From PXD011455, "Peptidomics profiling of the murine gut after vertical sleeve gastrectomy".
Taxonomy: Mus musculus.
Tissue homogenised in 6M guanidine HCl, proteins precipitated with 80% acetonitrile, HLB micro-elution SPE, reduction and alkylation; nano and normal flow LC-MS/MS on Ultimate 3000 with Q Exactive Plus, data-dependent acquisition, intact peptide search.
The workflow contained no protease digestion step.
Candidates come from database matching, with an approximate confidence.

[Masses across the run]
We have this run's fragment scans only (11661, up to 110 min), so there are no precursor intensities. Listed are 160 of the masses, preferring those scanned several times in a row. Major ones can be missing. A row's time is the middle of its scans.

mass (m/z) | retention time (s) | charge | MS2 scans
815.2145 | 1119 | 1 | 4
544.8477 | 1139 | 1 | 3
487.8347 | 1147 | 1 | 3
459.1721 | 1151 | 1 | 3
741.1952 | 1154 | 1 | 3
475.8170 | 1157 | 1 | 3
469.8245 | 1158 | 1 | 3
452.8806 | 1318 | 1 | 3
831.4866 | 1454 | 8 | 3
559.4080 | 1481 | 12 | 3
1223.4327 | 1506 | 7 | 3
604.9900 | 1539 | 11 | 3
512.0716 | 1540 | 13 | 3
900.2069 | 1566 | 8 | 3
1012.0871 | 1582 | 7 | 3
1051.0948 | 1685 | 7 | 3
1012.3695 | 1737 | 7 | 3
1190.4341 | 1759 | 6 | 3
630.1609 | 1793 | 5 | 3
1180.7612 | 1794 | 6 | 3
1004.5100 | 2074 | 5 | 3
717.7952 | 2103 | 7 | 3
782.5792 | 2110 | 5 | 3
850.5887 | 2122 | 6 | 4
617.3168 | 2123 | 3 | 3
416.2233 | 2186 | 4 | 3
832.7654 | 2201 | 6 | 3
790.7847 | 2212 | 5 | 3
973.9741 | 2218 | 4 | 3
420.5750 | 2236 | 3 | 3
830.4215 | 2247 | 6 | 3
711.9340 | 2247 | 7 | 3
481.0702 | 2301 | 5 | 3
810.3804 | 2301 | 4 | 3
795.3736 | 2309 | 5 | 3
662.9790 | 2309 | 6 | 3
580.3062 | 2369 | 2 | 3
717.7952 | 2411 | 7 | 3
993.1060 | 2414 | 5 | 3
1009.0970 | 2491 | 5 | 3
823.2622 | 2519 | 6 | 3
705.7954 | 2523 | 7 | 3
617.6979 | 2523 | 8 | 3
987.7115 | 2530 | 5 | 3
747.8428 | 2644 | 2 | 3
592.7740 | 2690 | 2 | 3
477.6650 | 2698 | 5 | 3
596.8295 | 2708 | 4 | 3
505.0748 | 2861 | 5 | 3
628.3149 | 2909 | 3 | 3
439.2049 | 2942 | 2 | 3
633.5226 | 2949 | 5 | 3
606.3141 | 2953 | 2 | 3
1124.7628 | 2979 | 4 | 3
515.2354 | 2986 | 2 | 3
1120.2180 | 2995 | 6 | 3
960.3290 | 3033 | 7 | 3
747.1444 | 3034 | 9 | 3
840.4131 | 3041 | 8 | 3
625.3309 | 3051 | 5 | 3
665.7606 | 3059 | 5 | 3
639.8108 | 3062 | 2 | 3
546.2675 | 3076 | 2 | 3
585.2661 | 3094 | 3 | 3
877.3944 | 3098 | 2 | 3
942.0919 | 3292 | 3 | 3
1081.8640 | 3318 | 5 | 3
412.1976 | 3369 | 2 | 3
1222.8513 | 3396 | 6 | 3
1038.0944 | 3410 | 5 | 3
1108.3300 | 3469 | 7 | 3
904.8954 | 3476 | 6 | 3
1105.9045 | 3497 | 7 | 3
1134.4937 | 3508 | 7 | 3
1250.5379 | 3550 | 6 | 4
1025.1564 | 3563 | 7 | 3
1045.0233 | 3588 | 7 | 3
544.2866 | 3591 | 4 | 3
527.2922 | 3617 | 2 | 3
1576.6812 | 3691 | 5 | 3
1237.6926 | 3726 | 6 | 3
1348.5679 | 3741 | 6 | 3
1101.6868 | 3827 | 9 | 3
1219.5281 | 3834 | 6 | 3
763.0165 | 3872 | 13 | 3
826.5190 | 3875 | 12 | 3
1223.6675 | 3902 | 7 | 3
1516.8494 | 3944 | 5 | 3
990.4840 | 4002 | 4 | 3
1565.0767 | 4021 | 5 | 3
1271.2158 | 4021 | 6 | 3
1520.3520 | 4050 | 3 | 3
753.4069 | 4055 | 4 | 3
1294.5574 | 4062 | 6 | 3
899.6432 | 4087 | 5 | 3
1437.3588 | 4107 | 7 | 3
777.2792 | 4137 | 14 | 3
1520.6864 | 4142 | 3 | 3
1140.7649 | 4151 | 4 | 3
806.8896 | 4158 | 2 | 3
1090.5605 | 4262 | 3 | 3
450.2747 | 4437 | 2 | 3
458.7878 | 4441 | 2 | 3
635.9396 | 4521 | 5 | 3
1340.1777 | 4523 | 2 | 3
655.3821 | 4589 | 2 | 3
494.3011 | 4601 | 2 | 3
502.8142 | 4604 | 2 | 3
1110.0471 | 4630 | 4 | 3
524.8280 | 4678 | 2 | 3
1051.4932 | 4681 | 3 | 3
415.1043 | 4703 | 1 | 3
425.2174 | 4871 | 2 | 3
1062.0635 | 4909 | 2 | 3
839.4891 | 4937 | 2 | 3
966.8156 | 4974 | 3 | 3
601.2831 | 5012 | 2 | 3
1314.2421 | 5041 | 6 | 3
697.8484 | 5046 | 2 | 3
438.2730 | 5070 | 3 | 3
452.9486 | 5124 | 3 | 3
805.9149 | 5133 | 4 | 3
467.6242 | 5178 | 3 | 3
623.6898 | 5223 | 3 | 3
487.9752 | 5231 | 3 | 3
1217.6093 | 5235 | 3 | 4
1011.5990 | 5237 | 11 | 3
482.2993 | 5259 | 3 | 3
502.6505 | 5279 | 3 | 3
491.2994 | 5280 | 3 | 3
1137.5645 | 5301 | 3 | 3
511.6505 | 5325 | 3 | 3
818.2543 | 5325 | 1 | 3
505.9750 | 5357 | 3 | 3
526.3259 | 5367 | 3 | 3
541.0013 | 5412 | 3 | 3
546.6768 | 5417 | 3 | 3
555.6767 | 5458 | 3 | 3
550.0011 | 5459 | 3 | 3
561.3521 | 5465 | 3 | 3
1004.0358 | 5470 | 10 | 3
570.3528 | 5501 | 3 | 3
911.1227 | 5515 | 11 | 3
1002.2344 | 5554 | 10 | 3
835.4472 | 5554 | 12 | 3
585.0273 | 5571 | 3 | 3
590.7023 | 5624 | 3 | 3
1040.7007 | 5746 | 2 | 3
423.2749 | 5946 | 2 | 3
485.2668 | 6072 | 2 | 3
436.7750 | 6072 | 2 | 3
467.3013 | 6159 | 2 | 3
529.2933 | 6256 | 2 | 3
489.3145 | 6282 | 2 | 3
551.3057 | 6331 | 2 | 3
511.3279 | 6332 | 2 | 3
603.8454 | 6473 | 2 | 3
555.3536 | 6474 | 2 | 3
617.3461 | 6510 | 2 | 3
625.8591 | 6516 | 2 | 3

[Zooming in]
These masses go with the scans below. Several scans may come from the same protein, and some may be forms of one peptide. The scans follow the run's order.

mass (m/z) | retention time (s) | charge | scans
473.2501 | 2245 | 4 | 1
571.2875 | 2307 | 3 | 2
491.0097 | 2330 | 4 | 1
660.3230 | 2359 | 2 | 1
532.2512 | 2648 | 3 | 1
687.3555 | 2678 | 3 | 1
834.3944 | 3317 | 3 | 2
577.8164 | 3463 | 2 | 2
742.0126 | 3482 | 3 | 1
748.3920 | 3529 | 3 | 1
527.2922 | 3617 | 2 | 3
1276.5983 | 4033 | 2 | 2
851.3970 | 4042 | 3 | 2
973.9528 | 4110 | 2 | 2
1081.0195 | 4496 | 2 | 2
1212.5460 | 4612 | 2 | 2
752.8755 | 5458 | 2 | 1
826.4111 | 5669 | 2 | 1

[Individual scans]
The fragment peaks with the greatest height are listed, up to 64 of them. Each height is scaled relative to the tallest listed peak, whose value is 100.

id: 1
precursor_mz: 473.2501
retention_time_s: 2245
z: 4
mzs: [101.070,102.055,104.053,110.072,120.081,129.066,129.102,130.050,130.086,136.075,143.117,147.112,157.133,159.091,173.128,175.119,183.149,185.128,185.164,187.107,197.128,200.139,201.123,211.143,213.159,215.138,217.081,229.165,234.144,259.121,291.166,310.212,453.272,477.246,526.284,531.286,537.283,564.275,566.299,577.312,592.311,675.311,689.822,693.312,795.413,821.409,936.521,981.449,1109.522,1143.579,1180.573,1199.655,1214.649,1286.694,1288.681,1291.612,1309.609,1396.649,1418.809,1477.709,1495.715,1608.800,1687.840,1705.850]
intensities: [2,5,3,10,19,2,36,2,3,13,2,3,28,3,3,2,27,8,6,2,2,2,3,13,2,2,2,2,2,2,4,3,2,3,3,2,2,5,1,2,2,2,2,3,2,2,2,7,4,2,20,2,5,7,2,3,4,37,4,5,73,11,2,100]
Annotation:
| m/z | ion |
|---|---|
| 147.11 | y(1) |
| 234.14 | y(2) |
| 291.17 | y(3) |
| 477.25 | y(4) |
| 564.28 | y(5) |
| 693.31 | y(6) |
| 821.41 | y(7) |
| 981.45 | y(8) |
| 1180.57 | y(10) |
| 1309.61 | y(11) |
| 1396.65 | y(12) |
| 1495.72 | y(13) |
| 1608.80 | y(14) |
| 1705.85 | y(15) |
| 185.13 | b(2) |
| 129.10 | y(1)-18 |
| 130.09 | y(1)-17 |
| 675.31 | y(6)-18 |
| 1291.61 | y(11)-18 |
| 689.82 | y(12)-18^2 |
| 1477.71 | y(13)-18 |
| 1687.84 | y(15)-18 |
| 526.28 | b(10)-18^2 |
| 157.13 | a(2) |
| 183.15 | internal-LP-28 |
| 185.16 | internal-IV-28 |
| 187.11 | internal-VS |
| 200.14 | internal-AK |
| 211.14 | internal-LP |
| 213.16 | internal-IV |
| 217.08 | internal-SE |
| 310.21 | internal-PIV |
| 102.06 | immonium E |
| 159.09 | immonium W |
Suggested sequence: ALPIVSEAKC[+57.0215]KESWGSK 99%
Source protein: Chymotrypsinogen B (Ctrb1, Q9CR35)

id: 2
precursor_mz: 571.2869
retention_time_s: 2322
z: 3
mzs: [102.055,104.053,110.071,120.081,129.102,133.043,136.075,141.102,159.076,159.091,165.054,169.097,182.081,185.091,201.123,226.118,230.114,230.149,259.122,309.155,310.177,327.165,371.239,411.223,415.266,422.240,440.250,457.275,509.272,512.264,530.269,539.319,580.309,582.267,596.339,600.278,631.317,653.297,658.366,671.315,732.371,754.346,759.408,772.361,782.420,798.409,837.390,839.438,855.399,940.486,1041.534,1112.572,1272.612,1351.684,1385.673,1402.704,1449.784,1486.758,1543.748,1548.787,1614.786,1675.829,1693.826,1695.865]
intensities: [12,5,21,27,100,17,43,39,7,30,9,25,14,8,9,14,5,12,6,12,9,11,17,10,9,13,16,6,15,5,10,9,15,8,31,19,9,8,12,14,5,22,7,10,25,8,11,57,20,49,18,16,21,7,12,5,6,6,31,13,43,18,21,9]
Annotation:
| m/z | ion |
|---|---|
| 182.08 | y(1) |
| 310.18 | y(2) |
| 411.22 | y(3) |
| 539.32 | y(4) |
| 596.34 | y(5) |
| 782.42 | y(6) |
| 839.44 | y(7) |
| 940.49 | y(8) |
| 1041.53 | y(9) |
| 1112.57 | y(10) |
| 1272.61 | y(11) |
| 1385.67 | y(12) |
| 1543.75 | y(14) |
| 1614.79 | y(15) |
| 169.10 | b(2) |
| 226.12 | b(3) |
| 327.17 | b(4) |
| 440.25 | b(5) |
| 600.28 | b(6) |
| 671.32 | b(7) |
| 772.36 | b(8) |
| 512.26 | y(9)-18^2 |
| 309.16 | b(4)-18 |
| 422.24 | b(5)-18 |
| 582.27 | b(6)-18 |
| 653.30 | b(7)-18 |
| 754.35 | b(8)-18 |
| 855.40 | b(9)-18 |
| 141.10 | a(2) |
| 159.08 | internal-GT |
| 230.11 | internal-AGT |
| 230.15 | internal-KT |
| 415.27 | internal-GKTK |
| 133.04 | immonium C(cam) |
| 136.08 | immonium Y |
| 159.09 | immonium W |
Suggested sequence: PAGTLC[+57.0215]ATTGWGKTKY 99%
Source protein: Chymotrypsinogen B (Ctrb1, Q9CR35)

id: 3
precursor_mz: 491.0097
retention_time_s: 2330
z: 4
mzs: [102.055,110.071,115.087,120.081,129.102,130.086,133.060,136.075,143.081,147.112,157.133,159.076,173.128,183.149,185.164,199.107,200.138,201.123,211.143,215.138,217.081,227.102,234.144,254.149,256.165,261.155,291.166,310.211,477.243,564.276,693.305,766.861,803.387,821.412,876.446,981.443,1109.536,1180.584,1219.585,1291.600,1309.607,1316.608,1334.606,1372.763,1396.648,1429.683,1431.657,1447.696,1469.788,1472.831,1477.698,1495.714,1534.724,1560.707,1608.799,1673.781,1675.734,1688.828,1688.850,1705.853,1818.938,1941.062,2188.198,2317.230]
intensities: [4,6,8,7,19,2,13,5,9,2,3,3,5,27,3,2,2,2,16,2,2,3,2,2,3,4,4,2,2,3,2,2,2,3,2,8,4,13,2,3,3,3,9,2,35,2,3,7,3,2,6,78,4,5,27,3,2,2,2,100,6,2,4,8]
Against scan 1, this peptide measures about 71.04 Da heavier. Shared peaks include scan 1's y(7), y(8), y(10), y(11), y(12), y(13), y(14) and y(15). Moved by the same mass: scan 1's b(2) to 256.17 (b(3) here).
Annotation:
| m/z | ion |
|---|---|
| 147.11 | y(1) |
| 234.14 | y(2) |
| 291.17 | y(3) |
| 477.24 | y(4) |
| 564.28 | y(5) |
| 821.41 | y(7) |
| 981.44 | y(8) |
| 1109.54 | y(9) |
| 1180.58 | y(10) |
| 1309.61 | y(11) |
| 1396.65 | y(12) |
| 1495.71 | y(13) |
| 1608.80 | y(14) |
| 1705.85 | y(15) |
| 1818.94 | y(16) |
| 143.08 | b(2) |
| 256.17 | b(3) |
| 129.10 | y(1)-18 |
| 130.09 | y(1)-17 |
| 1291.60 | y(11)-18 |
| 1477.70 | y(13)-18 |
| 1688.83 | y(15)-17 |
| 115.09 | a(2) |
| 183.15 | internal-LP-28 |
| 200.14 | internal-AK |
| 211.14 | internal-LP |
| 217.08 | internal-SE |
| 310.21 | internal-PIV |
| 102.06 | immonium E |
Suggested sequence: AALPIVSEAKC[+57.0215]KESWGSK 99%
Source protein: Chymotrypsinogen B (Ctrb1, Q9CR35)

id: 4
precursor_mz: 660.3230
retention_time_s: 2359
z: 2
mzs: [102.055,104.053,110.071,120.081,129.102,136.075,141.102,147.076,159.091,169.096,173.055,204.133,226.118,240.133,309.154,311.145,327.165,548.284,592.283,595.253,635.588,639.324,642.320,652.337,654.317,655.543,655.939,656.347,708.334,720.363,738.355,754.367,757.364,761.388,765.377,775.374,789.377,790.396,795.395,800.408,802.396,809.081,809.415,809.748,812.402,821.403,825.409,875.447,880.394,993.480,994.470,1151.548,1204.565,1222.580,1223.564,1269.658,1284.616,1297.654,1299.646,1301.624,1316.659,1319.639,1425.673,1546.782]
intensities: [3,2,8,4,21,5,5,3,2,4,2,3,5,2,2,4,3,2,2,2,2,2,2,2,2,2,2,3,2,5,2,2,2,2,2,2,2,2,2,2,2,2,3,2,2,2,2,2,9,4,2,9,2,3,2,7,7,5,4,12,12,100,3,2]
Relative to scan 2, this peptide measures about 392.21 Da lighter. Recurring here: that scan's b(2), b(3) and b(4). Shifted by that mass: that scan's y(5) to 204.13 (y(2) here), y(8) to 548.28 (y(5) here), y(10) to 720.36 (y(7) here), y(11) to 880.39 (y(8) here), y(12) to 993.48 (y(9) here).
Annotation:
| m/z | ion |
|---|---|
| 204.13 | y(2) |
| 548.28 | y(5) |
| 720.36 | y(7) |
| 880.39 | y(8) |
| 993.48 | y(9) |
| 1151.55 | y(11) |
| 1222.58 | y(12) |
| 169.10 | b(2) |
| 226.12 | b(3) |
| 327.17 | b(4) |
| 129.10 | y(1)-18 |
| 1204.57 | y(12)-18 |
| 309.15 | b(4)-18 |
| 141.10 | a(2) |
| 1319.64 | p |
| 159.09 | immonium W |
Suggested sequence: PAGTLC[+57.0215]ATTGWGK 99%
Source protein: Chymotrypsinogen B (Ctrb1, Q9CR35)

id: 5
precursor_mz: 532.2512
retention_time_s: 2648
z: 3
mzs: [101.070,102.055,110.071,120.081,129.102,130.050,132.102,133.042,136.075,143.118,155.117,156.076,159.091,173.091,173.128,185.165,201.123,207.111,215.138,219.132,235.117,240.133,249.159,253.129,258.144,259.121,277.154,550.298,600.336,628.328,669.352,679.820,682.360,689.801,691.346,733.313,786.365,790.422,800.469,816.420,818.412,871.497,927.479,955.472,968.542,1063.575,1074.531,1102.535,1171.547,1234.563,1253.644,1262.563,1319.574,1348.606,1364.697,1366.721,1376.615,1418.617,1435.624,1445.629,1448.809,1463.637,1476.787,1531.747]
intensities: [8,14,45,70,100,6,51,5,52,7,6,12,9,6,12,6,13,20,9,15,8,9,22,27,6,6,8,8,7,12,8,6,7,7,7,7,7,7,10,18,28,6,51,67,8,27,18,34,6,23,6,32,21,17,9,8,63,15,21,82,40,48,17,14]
Annotation:
| m/z | ion |
|---|---|
| 132.10 | y(1) |
| 219.13 | y(2) |
| 818.41 | b(7) |
| 955.47 | b(8) |
| 1102.54 | b(9) |
| 1262.56 | b(10) |
| 1319.57 | b(11) |
| 1376.62 | b(12) |
| 1463.64 | b(13) |
| 201.12 | y(2)-18 |
| 258.14 | y(3)-18 |
| 1445.63 | b(13)-18 |
| 927.48 | a(8) |
| 1234.56 | a(10) |
| 1348.61 | a(12) |
| 101.07 | immonium Q |
| 110.07 | immonium H |
| 120.08 | immonium F |
| 133.04 | immonium C(cam) |
Suggested sequence: LQDRTGFHFC[+57.0215]GGSL 99%
Source protein: Chymotrypsinogen B (Ctrb1, Q9CR35)

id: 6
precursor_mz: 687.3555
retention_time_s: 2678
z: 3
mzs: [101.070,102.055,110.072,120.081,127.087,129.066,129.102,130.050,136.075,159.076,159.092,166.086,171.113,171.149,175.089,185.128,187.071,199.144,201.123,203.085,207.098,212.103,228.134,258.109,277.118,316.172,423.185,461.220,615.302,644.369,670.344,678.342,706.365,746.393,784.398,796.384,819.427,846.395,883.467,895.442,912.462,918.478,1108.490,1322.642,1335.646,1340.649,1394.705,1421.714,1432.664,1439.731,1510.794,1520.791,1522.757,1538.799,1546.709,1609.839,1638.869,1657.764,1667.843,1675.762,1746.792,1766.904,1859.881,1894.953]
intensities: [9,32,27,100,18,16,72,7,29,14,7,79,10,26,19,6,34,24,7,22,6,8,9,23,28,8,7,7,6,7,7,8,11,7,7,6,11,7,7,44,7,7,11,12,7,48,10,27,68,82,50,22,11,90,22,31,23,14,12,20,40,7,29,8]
Annotation:
| m/z | ion |
|---|---|
| 166.09 | y(1) |
| 423.19 | y(4) |
| 199.14 | b(2) |
| 796.38 | b(8) |
| 895.44 | b(9) |
| 1340.65 | b(13) |
| 1439.73 | b(14) |
| 1538.80 | b(15) |
| 819.43 | b(16)^2 |
| 883.47 | b(18)^2 |
| 1894.95 | b(19) |
| 277.12 | y(2)-18 |
| 1322.64 | b(13)-18 |
| 1421.71 | b(14)-18 |
| 1520.79 | b(15)-18 |
| 171.15 | a(2) |
| 1510.79 | a(15) |
| 101.07 | internal-AG-28 |
| 129.07 | internal-AG |
| 159.08 | internal-GE-28 |
| 171.11 | internal-VA |
| 187.07 | internal-GE |
| 201.12 | internal-VT |
| 228.13 | internal-VAG |
| 258.11 | internal-AGE |
| 102.06 | immonium E |
| 110.07 | immonium H |
| 120.08 | immonium F |
Suggested sequence: VVTAAHC[+57.0215]GVKTTDVVVAGEF 90%
Source protein: Chymotrypsinogen B (Ctrb1, Q9CR35)

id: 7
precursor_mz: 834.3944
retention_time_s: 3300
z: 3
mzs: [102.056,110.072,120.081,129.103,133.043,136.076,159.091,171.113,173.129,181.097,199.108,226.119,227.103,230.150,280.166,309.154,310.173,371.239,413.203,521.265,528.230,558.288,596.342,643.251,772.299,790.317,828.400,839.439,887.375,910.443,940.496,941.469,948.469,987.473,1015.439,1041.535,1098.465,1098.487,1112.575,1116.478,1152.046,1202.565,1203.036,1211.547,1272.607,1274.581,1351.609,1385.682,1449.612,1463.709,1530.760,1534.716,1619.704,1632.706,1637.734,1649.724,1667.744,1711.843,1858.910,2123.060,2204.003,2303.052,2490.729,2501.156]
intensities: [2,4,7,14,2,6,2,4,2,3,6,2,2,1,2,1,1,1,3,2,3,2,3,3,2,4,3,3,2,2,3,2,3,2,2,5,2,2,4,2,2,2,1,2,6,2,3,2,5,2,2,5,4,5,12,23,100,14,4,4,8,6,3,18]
Relative to scan 2, this peptide measures about 789.32 Da heavier. Shared peaks include that scan's y(2), y(5), y(7), y(8), y(9), y(10), y(11) and y(12). Moved by the same mass: scan 2's b(3) to 1015.44 (b(10) here), b(4) to 1116.48 (b(11) here).
Annotation:
| m/z | ion |
|---|---|
| 310.17 | y(2) |
| 596.34 | y(5) |
| 839.44 | y(7) |
| 940.50 | y(8) |
| 1041.54 | y(9) |
| 521.27 | y(9)^2 |
| 1112.58 | y(10) |
| 1272.61 | y(11) |
| 1385.68 | y(12) |
| 1711.84 | y(16) |
| 1858.91 | y(17) |
| 987.47 | y(18)^2 |
| 2204.00 | y(20) |
| 2303.05 | y(21) |
| 1152.05 | y(21)^2 |
| 1202.57 | y(22)^2 |
| 199.11 | b(2) |
| 413.20 | b(4) |
| 528.23 | b(5) |
| 643.25 | b(6) |
| 790.32 | b(7) |
| 887.38 | b(8) |
| 1015.44 | b(10) |
| 1116.48 | b(11) |
| 181.10 | b(2)-18 |
| 280.17 | b(3)-18 |
| 1098.47 | b(11)-18 |
| 1211.55 | b(12)-18 |
| 171.11 | a(2) |
| 828.40 | p-18^3 |
| 2501.16 | p |
| 226.12 | internal-PAG |
| 120.08 | immonium F |
| 133.04 | immonium C(cam) |
| 136.08 | immonium Y |
| 159.09 | immonium W |
Suggested sequence: PTVDDDFPAGTLC[+57.0215]ATTGWGKTKY 99%
Source protein: Chymotrypsinogen B (Ctrb1, Q9CR35)

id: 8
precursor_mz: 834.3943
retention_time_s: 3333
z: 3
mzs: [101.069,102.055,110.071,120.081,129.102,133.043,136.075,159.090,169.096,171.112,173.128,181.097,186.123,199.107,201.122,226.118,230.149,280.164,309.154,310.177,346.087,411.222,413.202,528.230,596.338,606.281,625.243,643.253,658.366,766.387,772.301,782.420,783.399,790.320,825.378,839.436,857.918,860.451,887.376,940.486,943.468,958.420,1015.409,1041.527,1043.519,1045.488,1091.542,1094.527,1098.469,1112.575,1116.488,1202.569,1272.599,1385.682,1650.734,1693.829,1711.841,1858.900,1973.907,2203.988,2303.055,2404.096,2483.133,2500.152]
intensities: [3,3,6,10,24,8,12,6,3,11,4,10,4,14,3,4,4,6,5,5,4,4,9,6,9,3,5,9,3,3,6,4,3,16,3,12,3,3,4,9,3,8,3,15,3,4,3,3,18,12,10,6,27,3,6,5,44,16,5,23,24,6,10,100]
Same precursor as scan 7. Recurring here: scan 7's y(10), y(11), y(12), y(16), y(17), y(20), y(21) and y(22)^2.
Annotation:
| m/z | ion |
|---|---|
| 310.18 | y(2) |
| 411.22 | y(3) |
| 596.34 | y(5) |
| 782.42 | y(6) |
| 839.44 | y(7) |
| 940.49 | y(8) |
| 1041.53 | y(9) |
| 1112.58 | y(10) |
| 1272.60 | y(11) |
| 1385.68 | y(12) |
| 1711.84 | y(16) |
| 1858.90 | y(17) |
| 1973.91 | y(18) |
| 2203.99 | y(20) |
| 2303.06 | y(21) |
| 2404.10 | y(22) |
| 1202.57 | y(22)^2 |
| 199.11 | b(2) |
| 413.20 | b(4) |
| 528.23 | b(5) |
| 643.25 | b(6) |
| 790.32 | b(7) |
| 887.38 | b(8) |
| 958.42 | b(9) |
| 1116.49 | b(11) |
| 1693.83 | y(16)-18 |
| 181.10 | b(2)-18 |
| 280.16 | b(3)-18 |
| 625.24 | b(6)-18 |
| 772.30 | b(7)-18 |
| 1098.47 | b(11)-18 |
| 171.11 | a(2) |
| 169.10 | internal-PA |
| 173.13 | internal-TV-28 |
| 186.12 | internal-GK |
| 201.12 | internal-TV |
| 226.12 | internal-PAG |
| 230.15 | internal-KT |
| 346.09 | internal-DDD |
| 120.08 | immonium F |
| 133.04 | immonium C(cam) |
| 136.08 | immonium Y |
| 159.09 | immonium W |
Suggested sequence: PTVDDDFPAGTLC[+57.0215]ATTGWGKTKY 99%
Source protein: Chymotrypsinogen B (Ctrb1, Q9CR35)

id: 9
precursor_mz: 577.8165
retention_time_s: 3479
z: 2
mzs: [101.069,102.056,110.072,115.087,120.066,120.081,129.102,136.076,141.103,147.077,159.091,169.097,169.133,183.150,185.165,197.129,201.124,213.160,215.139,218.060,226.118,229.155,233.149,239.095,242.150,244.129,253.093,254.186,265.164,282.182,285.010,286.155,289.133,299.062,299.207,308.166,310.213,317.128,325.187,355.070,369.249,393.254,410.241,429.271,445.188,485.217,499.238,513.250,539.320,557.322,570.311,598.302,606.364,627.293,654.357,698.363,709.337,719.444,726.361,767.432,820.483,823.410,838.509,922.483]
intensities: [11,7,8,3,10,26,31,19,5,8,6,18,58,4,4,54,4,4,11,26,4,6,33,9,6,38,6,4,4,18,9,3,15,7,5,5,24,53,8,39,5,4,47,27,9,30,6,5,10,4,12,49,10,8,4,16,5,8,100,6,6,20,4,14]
Annotation:
| m/z | ion |
|---|---|
| 120.07 | y(1) |
| 233.15 | y(2) |
| 429.27 | y(4) |
| 838.51 | y(8) |
| 218.06 | b(2) |
| 317.13 | b(3) |
| 485.22 | b(5) |
| 598.30 | b(6) |
| 726.36 | b(7) |
| 823.41 | b(8) |
| 922.48 | b(9) |
| 102.06 | y(1)-18 |
| 215.14 | y(2)-18 |
| 539.32 | y(5)-18 |
| 709.34 | b(7)-17 |
| 289.13 | a(3) |
| 570.31 | a(6) |
| 698.36 | a(7) |
| 141.10 | internal-PA-28 |
| 169.10 | internal-PA |
| 169.13 | internal-VP-28 |
| 185.17 | internal-VL-28 |
| 197.13 | internal-VP |
| 213.16 | internal-VL |
| 226.12 | internal-QP |
| 242.15 | internal-IQ |
| 282.18 | internal-PAI |
| 310.21 | internal-PVL |
| 325.19 | internal-QPV |
| 410.24 | internal-PAIQ |
| 606.36 | internal-PAIQPV |
Suggested sequence: C[+57.0215]GVPAIQPVLT 99%
Source protein: Chymotrypsinogen B (Ctrb1, Q9CR35)

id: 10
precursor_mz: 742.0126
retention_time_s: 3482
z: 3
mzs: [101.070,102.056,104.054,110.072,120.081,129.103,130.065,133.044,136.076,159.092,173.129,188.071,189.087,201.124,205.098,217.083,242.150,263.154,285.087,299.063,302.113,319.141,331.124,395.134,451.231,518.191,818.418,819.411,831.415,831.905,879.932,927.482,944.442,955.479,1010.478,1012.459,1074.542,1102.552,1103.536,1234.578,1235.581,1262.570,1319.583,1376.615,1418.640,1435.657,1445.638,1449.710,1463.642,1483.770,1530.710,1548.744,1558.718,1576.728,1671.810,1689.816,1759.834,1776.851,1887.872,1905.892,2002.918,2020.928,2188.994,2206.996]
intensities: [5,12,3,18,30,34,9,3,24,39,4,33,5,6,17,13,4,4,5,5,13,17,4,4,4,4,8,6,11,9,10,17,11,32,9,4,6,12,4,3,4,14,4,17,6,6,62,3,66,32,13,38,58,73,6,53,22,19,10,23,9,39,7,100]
Relative to scan 5, the neutral mass is about 629.28 Da heavier. Recurring here: that scan's b(7), b(8), b(9), b(10), b(11), b(12) and b(13).
Annotation:
| m/z | ion |
|---|---|
| 205.10 | y(1) |
| 319.14 | y(2) |
| 242.15 | b(2) |
| 818.42 | b(7) |
| 955.48 | b(8) |
| 1102.55 | b(9) |
| 1262.57 | b(10) |
| 1319.58 | b(11) |
| 1376.62 | b(12) |
| 1463.64 | b(13) |
| 1576.73 | b(14) |
| 1689.82 | b(15) |
| 1776.85 | b(16) |
| 1905.89 | b(17) |
| 1010.48 | b(18)^2 |
| 302.11 | y(2)-17 |
| 518.19 | y(4)-17 |
| 944.44 | y(9)-18 |
| 1445.64 | b(13)-18 |
| 1558.72 | b(14)-18 |
| 1671.81 | b(15)-18 |
| 1759.83 | b(16)-17 |
| 879.93 | b(16)-18^2 |
| 1887.87 | b(17)-18 |
| 2002.92 | b(18)-17 |
| 927.48 | a(8) |
| 1074.54 | a(9) |
| 1234.58 | a(10) |
| 1435.66 | a(13) |
| 1548.74 | a(14) |
| 173.13 | internal-SL-28 |
| 189.09 | internal-SE-28 |
| 201.12 | internal-SL |
| 217.08 | internal-SE |
| 331.12 | internal-SEN |
| 101.07 | immonium Q |
| 102.06 | immonium E |
| 110.07 | immonium H |
| 120.08 | immonium F |
| 133.04 | immonium C(cam) |
| 159.09 | immonium W |
| 1235.58 | a(10) 13C |
Suggested sequence: LQDRTGFHFC[+57.0215]GGSLISENW 99%
Source protein: Chymotrypsinogen B (Ctrb1, Q9CR35)

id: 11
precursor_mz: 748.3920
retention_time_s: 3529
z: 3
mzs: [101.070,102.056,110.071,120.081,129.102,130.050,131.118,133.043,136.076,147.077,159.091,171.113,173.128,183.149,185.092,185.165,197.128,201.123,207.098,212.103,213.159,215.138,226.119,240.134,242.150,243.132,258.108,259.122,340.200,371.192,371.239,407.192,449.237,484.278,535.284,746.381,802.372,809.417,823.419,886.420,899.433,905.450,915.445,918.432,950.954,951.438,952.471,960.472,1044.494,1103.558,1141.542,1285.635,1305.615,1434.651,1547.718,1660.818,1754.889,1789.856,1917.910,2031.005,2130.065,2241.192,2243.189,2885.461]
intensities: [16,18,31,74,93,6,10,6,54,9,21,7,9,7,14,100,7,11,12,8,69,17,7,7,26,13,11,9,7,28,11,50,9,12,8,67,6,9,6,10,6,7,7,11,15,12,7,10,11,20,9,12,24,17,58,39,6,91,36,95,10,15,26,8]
Annotation:
| m/z | ion |
|---|---|
| 407.19 | y(4) |
| 535.28 | y(5) |
| 746.38 | y(7) |
| 918.43 | y(9) |
| 1103.56 | y(11) |
| 1305.62 | y(13) |
| 1434.65 | y(14) |
| 1547.72 | y(15) |
| 1660.82 | y(16) |
| 1789.86 | y(17) |
| 1917.91 | y(18) |
| 2031.01 | y(19) |
| 2130.07 | y(20) |
| 213.16 | b(2) |
| 886.42 | y(17)-18^2 |
| 950.95 | y(18)-17^2 |
| 185.17 | a(2) |
| 185.09 | internal-PS |
| 212.10 | internal-PN |
| 215.14 | internal-EI-28 |
| 242.15 | internal-LQ |
| 243.13 | internal-EI |
| 258.11 | internal-QE |
| 340.20 | internal-PNK |
| 371.19 | internal-LQE |
| 484.28 | internal-LQEI |
| 101.07 | immonium Q |
| 102.06 | immonium E |
| 120.08 | immonium F |
Suggested sequence: LVLQEILESDGKGDPNKPSGF 99%
Source protein: PDZ and LIM domain protein 1 (Pdlim1, O70400)

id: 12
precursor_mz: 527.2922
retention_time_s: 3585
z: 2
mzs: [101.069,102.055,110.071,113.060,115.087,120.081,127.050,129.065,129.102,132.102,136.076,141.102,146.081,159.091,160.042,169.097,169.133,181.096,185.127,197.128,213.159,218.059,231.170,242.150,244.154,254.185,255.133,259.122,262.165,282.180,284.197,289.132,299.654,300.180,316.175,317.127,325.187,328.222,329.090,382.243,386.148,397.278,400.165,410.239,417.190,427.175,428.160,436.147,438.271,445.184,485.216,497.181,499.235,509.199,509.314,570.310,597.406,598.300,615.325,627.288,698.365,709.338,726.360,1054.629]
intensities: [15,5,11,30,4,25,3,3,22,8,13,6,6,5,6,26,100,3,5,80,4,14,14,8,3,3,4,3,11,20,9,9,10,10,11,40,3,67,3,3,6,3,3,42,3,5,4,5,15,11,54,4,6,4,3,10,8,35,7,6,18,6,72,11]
Compared with scan 9, this peptide measures about 101.05 Da lighter. The peaks in common include that scan's b(2), b(3), b(5), b(6) and b(7). Moved by the same mass: scan 9's y(2) to 132.10 (y(1) here), y(4) to 328.22 (y(3) here).
Annotation:
| m/z | ion |
|---|---|
| 132.10 | y(1) |
| 231.17 | y(2) |
| 328.22 | y(3) |
| 218.06 | b(2) |
| 317.13 | b(3) |
| 485.22 | b(5) |
| 598.30 | b(6) |
| 726.36 | b(7) |
| 213.16 | y(2)-18 |
| 438.27 | y(4)-18 |
| 709.34 | b(7)-17 |
| 289.13 | a(3) |
| 570.31 | a(6) |
| 698.37 | a(7) |
| 282.18 | internal-PAI |
| 325.19 | internal-QPV |
| 410.24 | internal-PAIQ |
| 101.07 | immonium Q |
Suggested sequence: C[+57.0215]GVPAIQPVL 98%
Source protein: Chymotrypsinogen B (Ctrb1, Q9CR35)

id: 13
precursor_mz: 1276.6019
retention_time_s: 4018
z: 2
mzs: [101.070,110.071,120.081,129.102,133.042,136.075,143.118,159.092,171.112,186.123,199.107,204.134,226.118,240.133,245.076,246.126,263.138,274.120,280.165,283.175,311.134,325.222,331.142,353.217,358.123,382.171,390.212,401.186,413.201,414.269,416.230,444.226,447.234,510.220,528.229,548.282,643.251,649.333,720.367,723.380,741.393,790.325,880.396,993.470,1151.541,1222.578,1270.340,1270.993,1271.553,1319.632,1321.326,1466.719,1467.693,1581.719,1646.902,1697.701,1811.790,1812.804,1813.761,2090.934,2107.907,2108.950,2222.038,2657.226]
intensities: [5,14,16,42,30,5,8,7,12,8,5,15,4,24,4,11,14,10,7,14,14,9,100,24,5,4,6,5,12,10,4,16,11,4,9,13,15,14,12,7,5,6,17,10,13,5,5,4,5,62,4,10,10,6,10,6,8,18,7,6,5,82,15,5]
Relative to scan 4, the neutral mass is about 1232.56 Da heavier. Recurring here: that scan's y(2), y(5), y(7), y(8), y(9), y(11) and y(12).
Annotation:
| m/z | ion |
|---|---|
| 204.13 | y(2) |
| 390.21 | y(3) |
| 447.23 | y(4) |
| 548.28 | y(5) |
| 649.33 | y(6) |
| 720.37 | y(7) |
| 880.40 | y(8) |
| 993.47 | y(9) |
| 1151.54 | y(11) |
| 1222.58 | y(12) |
| 1319.63 | y(13) |
| 1466.72 | y(14) |
| 1581.72 | y(15) |
| 1811.79 | y(17) |
| 2108.95 | y(20) |
| 2222.04 | y(21) |
| 171.11 | b(2) |
| 331.14 | b(3) |
| 444.23 | b(4) |
| 741.39 | b(7) |
| 129.10 | y(1)-18 |
| 186.12 | y(2)-18 |
| 2090.93 | y(20)-18 |
| 723.38 | b(7)-18 |
| 143.12 | a(2) |
| 416.23 | a(4) |
| 199.11 | internal-PT |
| 226.12 | internal-PAG |
| 246.13 | internal-C[+57.0215]L-28 |
| 274.12 | internal-C[+57.0215]L |
| 413.20 | internal-PTVD |
| 528.23 | internal-PTVDD |
| 643.25 | internal-PTVDDD |
| 120.08 | immonium F |
| 133.04 | immonium C(cam) |
| 159.09 | immonium W |
Suggested sequence: AVC[+57.0215]LPTVDDDFPAGTLC[+57.0215]ATTGWGK 90%
Source protein: Chymotrypsinogen B (Ctrb1, Q9CR35)

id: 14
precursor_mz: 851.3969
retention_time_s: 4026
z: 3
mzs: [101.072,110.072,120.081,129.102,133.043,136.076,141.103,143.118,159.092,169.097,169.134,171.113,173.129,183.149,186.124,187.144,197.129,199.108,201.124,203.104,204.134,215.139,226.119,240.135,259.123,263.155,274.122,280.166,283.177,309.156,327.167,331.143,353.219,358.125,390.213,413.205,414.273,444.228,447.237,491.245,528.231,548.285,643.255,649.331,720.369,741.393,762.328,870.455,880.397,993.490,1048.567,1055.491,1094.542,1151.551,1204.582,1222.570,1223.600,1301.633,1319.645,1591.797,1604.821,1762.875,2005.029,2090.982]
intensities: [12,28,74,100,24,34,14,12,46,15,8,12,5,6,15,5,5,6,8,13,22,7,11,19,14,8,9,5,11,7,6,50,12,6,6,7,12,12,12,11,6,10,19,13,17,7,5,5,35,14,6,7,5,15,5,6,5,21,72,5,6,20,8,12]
Same neutral mass as scan 13, in a different charge state and at about the same time. Shared peaks include scan 13's y(4), y(5), y(6), y(7), y(8), y(9), y(11) and y(13).
Annotation:
| m/z | ion |
|---|---|
| 204.13 | y(2) |
| 390.21 | y(3) |
| 447.24 | y(4) |
| 548.29 | y(5) |
| 649.33 | y(6) |
| 720.37 | y(7) |
| 880.40 | y(8) |
| 993.49 | y(9) |
| 1094.54 | y(10) |
| 1151.55 | y(11) |
| 1319.65 | y(13) |
| 171.11 | b(2) |
| 331.14 | b(3) |
| 444.23 | b(4) |
| 741.39 | b(7) |
| 129.10 | y(1)-18 |
| 186.12 | y(2)-18 |
| 1204.58 | y(12)-18 |
| 1301.63 | y(13)-18 |
| 143.12 | a(2) |
| 141.10 | internal-PA-28 |
| 169.10 | internal-PA |
| 173.13 | internal-TV-28 |
| 187.14 | internal-TL-28 |
| 197.13 | internal-TL-18 |
| 199.11 | internal-PT |
| 201.12 | internal-TV |
| 203.10 | internal-TT |
| 215.14 | internal-TL |
| 226.12 | internal-PAG |
| 274.12 | internal-C[+57.0215]L |
| 327.17 | internal-PAGT |
| 413.21 | internal-PTVD |
| 528.23 | internal-PTVDD |
| 643.26 | internal-PTVDDD |
| 120.08 | immonium F |
| 133.04 | immonium C(cam) |
| 159.09 | immonium W |
Suggested sequence: AVC[+57.0215]LPTVDDDFPAGTLC[+57.0215]ATTGWGK 99%
Source protein: Chymotrypsinogen B (Ctrb1, Q9CR35)

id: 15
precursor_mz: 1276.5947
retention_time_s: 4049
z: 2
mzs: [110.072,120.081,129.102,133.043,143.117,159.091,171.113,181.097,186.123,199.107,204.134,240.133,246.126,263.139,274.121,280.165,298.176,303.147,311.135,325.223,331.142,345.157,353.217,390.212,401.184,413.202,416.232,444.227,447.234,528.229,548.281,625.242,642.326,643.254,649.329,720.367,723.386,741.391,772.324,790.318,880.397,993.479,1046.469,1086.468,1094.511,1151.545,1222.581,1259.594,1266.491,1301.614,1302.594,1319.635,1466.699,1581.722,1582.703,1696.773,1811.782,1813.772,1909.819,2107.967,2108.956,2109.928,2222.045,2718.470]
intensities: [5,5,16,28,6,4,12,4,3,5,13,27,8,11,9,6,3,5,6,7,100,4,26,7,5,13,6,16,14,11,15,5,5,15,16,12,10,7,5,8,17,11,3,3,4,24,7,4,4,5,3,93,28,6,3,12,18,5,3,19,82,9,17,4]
Same neutral mass as scan 14, in a different charge state and at about the same time. Shared peaks include that scan's y(4), y(5), y(6), y(7), y(8), y(9), y(11) and y(13).
Annotation:
| m/z | ion |
|---|---|
| 204.13 | y(2) |
| 390.21 | y(3) |
| 447.23 | y(4) |
| 548.28 | y(5) |
| 649.33 | y(6) |
| 720.37 | y(7) |
| 880.40 | y(8) |
| 993.48 | y(9) |
| 1151.55 | y(11) |
| 1222.58 | y(12) |
| 1319.64 | y(13) |
| 1466.70 | y(14) |
| 1581.72 | y(15) |
| 1696.77 | y(16) |
| 1811.78 | y(17) |
| 2108.96 | y(20) |
| 2222.05 | y(21) |
| 171.11 | b(2) |
| 331.14 | b(3) |
| 444.23 | b(4) |
| 642.33 | b(6) |
| 741.39 | b(7) |
| 1086.47 | b(10) |
| 129.10 | y(1)-18 |
| 186.12 | y(2)-18 |
| 1301.61 | y(13)-18 |
| 1046.47 | y(20)-17^2 |
| 723.39 | b(7)-18 |
| 143.12 | a(2) |
| 303.15 | a(3) |
| 416.23 | a(4) |
| 181.10 | internal-PT-18 |
| 199.11 | internal-PT |
| 246.13 | internal-C[+57.0215]L-28 |
| 274.12 | internal-C[+57.0215]L |
| 280.17 | internal-PTV-18 |
| 298.18 | internal-PTV |
| 345.16 | internal-LC[+57.0215]A |
| 413.20 | internal-PTVD |
| 528.23 | internal-PTVDD |
| 643.25 | internal-PTVDDD |
| 120.08 | immonium F |
| 133.04 | immonium C(cam) |
| 159.09 | immonium W |
Suggested sequence: AVC[+57.0215]LPTVDDDFPAGTLC[+57.0215]ATTGWGK 99%
Source protein: Chymotrypsinogen B (Ctrb1, Q9CR35)

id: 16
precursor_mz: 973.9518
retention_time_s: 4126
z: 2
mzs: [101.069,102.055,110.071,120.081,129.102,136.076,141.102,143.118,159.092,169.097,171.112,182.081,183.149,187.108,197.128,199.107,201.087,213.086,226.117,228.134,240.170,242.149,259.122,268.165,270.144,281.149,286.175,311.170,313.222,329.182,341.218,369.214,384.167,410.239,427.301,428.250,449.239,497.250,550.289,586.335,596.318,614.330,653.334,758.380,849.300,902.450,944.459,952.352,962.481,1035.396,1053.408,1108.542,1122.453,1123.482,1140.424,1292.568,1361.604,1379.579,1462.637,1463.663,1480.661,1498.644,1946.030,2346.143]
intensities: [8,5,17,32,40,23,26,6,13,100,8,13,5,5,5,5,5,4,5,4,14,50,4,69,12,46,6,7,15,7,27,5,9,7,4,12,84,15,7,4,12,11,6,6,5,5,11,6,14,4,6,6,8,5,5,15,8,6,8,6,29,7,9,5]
Annotation:
| m/z | ion |
|---|---|
| 182.08 | y(1) |
| 281.15 | y(2) |
| 449.24 | y(4) |
| 550.29 | y(5) |
| 242.15 | b(3) |
| 341.22 | b(4) |
| 428.25 | b(5) |
| 614.33 | b(6) |
| 758.38 | b(8) |
| 962.48 | b(10) |
| 410.24 | b(5)-18 |
| 596.32 | b(6)-18 |
| 653.33 | b(7)-18 |
| 944.46 | b(10)-18 |
| 1292.57 | b(13)-18 |
| 1480.66 | b(15)-18 |
| 101.07 | a(2) |
| 313.22 | a(4) |
| 586.34 | a(6) |
| 141.10 | internal-PA-28 |
| 143.12 | internal-GI-28 |
| 169.10 | internal-PA |
| 171.11 | internal-GI |
| 187.11 | internal-VS |
| 199.11 | internal-TP |
| 268.17 | internal-PAV |
| 270.14 | internal-TPA |
| 369.21 | internal-TPAV |
| 120.08 | immonium F |
| 136.08 | immonium Y |
| 159.09 | immonium W |
Suggested sequence: AGIVSWGSGFC[+57.0215]STSTPAVY 99%
Source protein: Chymotrypsinogen B (Ctrb1, Q9CR35)

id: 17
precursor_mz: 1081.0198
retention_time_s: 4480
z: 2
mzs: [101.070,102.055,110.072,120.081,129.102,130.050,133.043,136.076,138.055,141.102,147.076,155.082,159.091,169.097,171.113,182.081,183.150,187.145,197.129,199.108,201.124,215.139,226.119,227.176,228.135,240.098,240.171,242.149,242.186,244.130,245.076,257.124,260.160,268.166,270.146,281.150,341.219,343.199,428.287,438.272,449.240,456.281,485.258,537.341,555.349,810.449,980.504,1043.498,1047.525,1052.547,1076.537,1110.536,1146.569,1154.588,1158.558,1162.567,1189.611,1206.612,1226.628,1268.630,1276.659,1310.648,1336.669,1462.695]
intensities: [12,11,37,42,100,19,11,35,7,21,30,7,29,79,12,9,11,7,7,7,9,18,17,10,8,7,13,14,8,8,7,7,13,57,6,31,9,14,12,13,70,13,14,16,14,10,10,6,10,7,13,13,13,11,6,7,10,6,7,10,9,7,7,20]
Relative to scan 16, the neutral mass is about 214.14 Da heavier. Shared peaks include scan 16's y(1), y(2) and y(4). Moved by the same mass: that scan's b(3) to 456.28 (b(5) here), b(4) to 555.35 (b(6) here).
Annotation:
| m/z | ion |
|---|---|
| 182.08 | y(1) |
| 281.15 | y(2) |
| 449.24 | y(4) |
| 215.14 | b(2) |
| 343.20 | b(4) |
| 456.28 | b(5) |
| 555.35 | b(6) |
| 197.13 | b(2)-18 |
| 268.17 | b(3)-18 |
| 438.27 | b(5)-18 |
| 537.34 | b(6)-18 |
| 810.45 | b(8)-18 |
| 187.15 | a(2) |
| 428.29 | a(5) |
| 242.15 | internal-LAG |
| 270.15 | internal-TPA |
| 341.22 | internal-AGIV |
| 120.08 | immonium F |
| 133.04 | immonium C(cam) |
| 136.08 | immonium Y |
| 159.09 | immonium W |
Suggested sequence: TLAGIVSWGSGFC[+57.0215]STSTPAVY 90%
Source protein: Chymotrypsinogen B (Ctrb1, Q9CR35)

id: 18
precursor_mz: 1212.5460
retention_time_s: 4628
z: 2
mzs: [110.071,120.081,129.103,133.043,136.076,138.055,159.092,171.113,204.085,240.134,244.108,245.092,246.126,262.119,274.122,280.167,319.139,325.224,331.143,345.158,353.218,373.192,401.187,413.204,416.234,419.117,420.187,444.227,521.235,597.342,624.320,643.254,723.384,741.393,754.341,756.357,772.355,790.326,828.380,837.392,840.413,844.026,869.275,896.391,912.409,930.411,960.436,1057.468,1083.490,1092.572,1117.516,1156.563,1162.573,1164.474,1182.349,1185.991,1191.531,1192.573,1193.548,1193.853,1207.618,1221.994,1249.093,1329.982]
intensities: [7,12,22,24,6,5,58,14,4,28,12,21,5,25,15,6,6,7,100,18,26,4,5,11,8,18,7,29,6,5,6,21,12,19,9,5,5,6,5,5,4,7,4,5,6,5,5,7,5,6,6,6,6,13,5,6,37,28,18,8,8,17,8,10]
Relative to scan 14, the neutral mass is about 128.09 Da lighter. The peaks in common include scan 14's b(2), b(3), b(4) and b(7). Moved by the same mass: that scan's y(3) to 262.12 (y(2) here), y(4) to 319.14 (y(3) here), y(5) to 420.19 (y(4) here), y(6) to 521.24 (y(5) here).
Annotation:
| m/z | ion |
|---|---|
| 262.12 | y(2) |
| 319.14 | y(3) |
| 420.19 | y(4) |
| 521.24 | y(5) |
| 171.11 | b(2) |
| 331.14 | b(3) |
| 444.23 | b(4) |
| 741.39 | b(7) |
| 244.11 | y(2)-18 |
| 624.32 | b(6)-18 |
| 723.38 | b(7)-18 |
| 416.23 | a(4) |
| 345.16 | internal-LC[+57.0215]A |
| 373.19 | internal-VC[+57.0215]L |
| 413.20 | internal-PTVD |
| 643.25 | internal-PTVDDD |
| 120.08 | immonium F |
| 133.04 | immonium C(cam) |
| 159.09 | immonium W |
Suggested sequence: AVC[+57.0215]LPTVDDDFPAGTLC[+57.0215]ATTGWG 90%
Source protein: Chymotrypsinogen B (Ctrb1, Q9CR35)

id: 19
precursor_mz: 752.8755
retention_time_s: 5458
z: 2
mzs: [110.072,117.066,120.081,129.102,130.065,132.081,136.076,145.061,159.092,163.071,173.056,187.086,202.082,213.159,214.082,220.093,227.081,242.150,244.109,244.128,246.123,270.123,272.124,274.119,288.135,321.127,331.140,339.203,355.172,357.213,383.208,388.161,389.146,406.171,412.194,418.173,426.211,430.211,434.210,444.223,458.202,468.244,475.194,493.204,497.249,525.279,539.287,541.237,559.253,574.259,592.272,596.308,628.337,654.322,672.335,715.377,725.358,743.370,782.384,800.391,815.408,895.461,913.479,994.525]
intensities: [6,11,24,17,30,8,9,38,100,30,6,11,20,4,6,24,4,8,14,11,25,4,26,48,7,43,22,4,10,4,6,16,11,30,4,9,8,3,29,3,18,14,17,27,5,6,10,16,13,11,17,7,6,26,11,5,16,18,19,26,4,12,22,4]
Annotation:
| m/z | ion |
|---|---|
| 163.07 | y(2) |
| 220.09 | y(3) |
| 406.17 | y(4) |
| 493.20 | y(5) |
| 592.27 | y(6) |
| 173.06 | b(2) |
| 272.12 | b(3) |
| 458.20 | b(4) |
| 559.25 | b(5) |
| 672.34 | b(6) |
| 743.37 | b(7) |
| 800.39 | b(8) |
| 913.48 | b(9) |
| 202.08 | y(3)-18 |
| 388.16 | y(4)-18 |
| 475.19 | y(5)-18 |
| 574.26 | y(6)-18 |
| 815.41 | y(9)-18 |
| 541.24 | b(5)-18 |
| 654.32 | b(6)-18 |
| 725.36 | b(7)-18 |
| 782.38 | b(8)-18 |
| 895.46 | b(9)-18 |
| 145.06 | a(2) |
| 244.13 | a(3) |
| 430.21 | a(4) |
| 715.38 | a(7) |
| 213.16 | internal-IV |
| 242.15 | internal-LAG |
| 244.11 | internal-WG |
| 246.12 | internal-SW-28 |
| 270.12 | internal-WT-18 |
| 274.12 | internal-SW |
| 288.14 | internal-WT |
| 331.14 | internal-SWG |
| 357.21 | internal-GIVS |
| 418.17 | internal-SWGS |
| 444.22 | internal-GVWT |
| 159.09 | immonium W |
Suggested sequence: DGVWTLAGIVSWGSG 99%
Source protein: Chymotrypsinogen B (Ctrb1, Q9CR35)

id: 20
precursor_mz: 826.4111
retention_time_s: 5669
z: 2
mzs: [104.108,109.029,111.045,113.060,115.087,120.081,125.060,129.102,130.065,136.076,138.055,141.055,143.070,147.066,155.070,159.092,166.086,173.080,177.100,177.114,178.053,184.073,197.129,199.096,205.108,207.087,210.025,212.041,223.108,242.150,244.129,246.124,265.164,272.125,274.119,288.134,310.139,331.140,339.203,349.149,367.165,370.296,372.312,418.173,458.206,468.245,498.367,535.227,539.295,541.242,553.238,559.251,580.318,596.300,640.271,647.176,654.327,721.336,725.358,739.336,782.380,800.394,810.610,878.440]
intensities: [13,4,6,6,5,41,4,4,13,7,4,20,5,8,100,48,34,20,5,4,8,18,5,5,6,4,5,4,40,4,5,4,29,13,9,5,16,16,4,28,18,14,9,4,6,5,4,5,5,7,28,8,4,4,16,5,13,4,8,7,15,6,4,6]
Against scan 19, the neutral mass is about 147.07 Da heavier. The peaks in common include that scan's b(3), b(4), b(5) and b(8). Shifted by that mass: that scan's y(2) to 310.14 (y(3) here), y(3) to 367.17 (y(4) here), y(4) to 553.24 (y(5) here), y(5) to 640.27 (y(6) here), y(6) to 739.34 (y(7) here).
Annotation:
| m/z | ion |
|---|---|
| 166.09 | y(1) |
| 223.11 | y(2) |
| 310.14 | y(3) |
| 367.17 | y(4) |
| 553.24 | y(5) |
| 640.27 | y(6) |
| 739.34 | y(7) |
| 272.13 | b(3) |
| 458.21 | b(4) |
| 559.25 | b(5) |
| 800.39 | b(8) |
| 349.15 | y(4)-18 |
| 535.23 | y(5)-18 |
| 721.34 | y(7)-18 |
| 541.24 | b(5)-18 |
| 654.33 | b(6)-18 |
| 725.36 | b(7)-18 |
| 782.38 | b(8)-18 |
| 244.13 | a(3) |
| 242.15 | internal-LAG |
| 246.12 | internal-SW-28 |
| 274.12 | internal-SW |
| 288.13 | internal-WT |
| 331.14 | internal-SWG |
| 418.17 | internal-SWGS |
| 120.08 | immonium F |
| 159.09 | immonium W |
Suggested sequence: DGVWTLAGIVSWGSGF 99%
Source protein: Chymotrypsinogen B (Ctrb1, Q9CR35)

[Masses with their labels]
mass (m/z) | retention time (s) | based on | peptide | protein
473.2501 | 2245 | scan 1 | ALPIVSEAKC[+57.0215]KESWGSK | Ctrb1
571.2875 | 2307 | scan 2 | PAGTLC[+57.0215]ATTGWGKTKY | Ctrb1
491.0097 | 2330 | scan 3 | AALPIVSEAKC[+57.0215]KESWGSK | Ctrb1
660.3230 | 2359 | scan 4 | PAGTLC[+57.0215]ATTGWGK | Ctrb1
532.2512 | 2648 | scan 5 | LQDRTGFHFC[+57.0215]GGSL | Ctrb1
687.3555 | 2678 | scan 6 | VVTAAHC[+57.0215]GVKTTDVVVAGEF | Ctrb1
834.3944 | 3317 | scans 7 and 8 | PTVDDDFPAGTLC[+57.0215]ATTGWGKTKY | Ctrb1
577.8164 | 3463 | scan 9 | C[+57.0215]GVPAIQPVLT | Ctrb1
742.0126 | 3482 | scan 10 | LQDRTGFHFC[+57.0215]GGSLISENW | Ctrb1
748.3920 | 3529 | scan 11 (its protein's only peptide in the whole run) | LVLQEILESDGKGDPNKPSGF | Pdlim1 (rests on one peptide)
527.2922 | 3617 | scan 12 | C[+57.0215]GVPAIQPVL | Ctrb1
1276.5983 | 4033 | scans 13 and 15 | AVC[+57.0215]LPTVDDDFPAGTLC[+57.0215]ATTGWGK | Ctrb1
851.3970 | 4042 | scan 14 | AVC[+57.0215]LPTVDDDFPAGTLC[+57.0215]ATTGWGK | Ctrb1
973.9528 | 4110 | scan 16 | AGIVSWGSGFC[+57.0215]STSTPAVY | Ctrb1
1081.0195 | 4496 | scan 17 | TLAGIVSWGSGFC[+57.0215]STSTPAVY | Ctrb1
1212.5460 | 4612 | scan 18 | AVC[+57.0215]LPTVDDDFPAGTLC[+57.0215]ATTGWG | Ctrb1
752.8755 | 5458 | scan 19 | DGVWTLAGIVSWGSG | Ctrb1
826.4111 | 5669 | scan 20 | DGVWTLAGIVSWGSGF | Ctrb1

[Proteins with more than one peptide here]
- Scans 1, 2, 3, 4, 5, 6, 7, 8, 9, 10, 12, 13, 14, 15, 16, 17, 18, 19 and 20: 16 peptides of Chymotrypsinogen B (Ctrb1, Q9CR35). These scans cover residues 19-29, 51-89, 138-164, 176-193 and 222-246 of its 263 residues.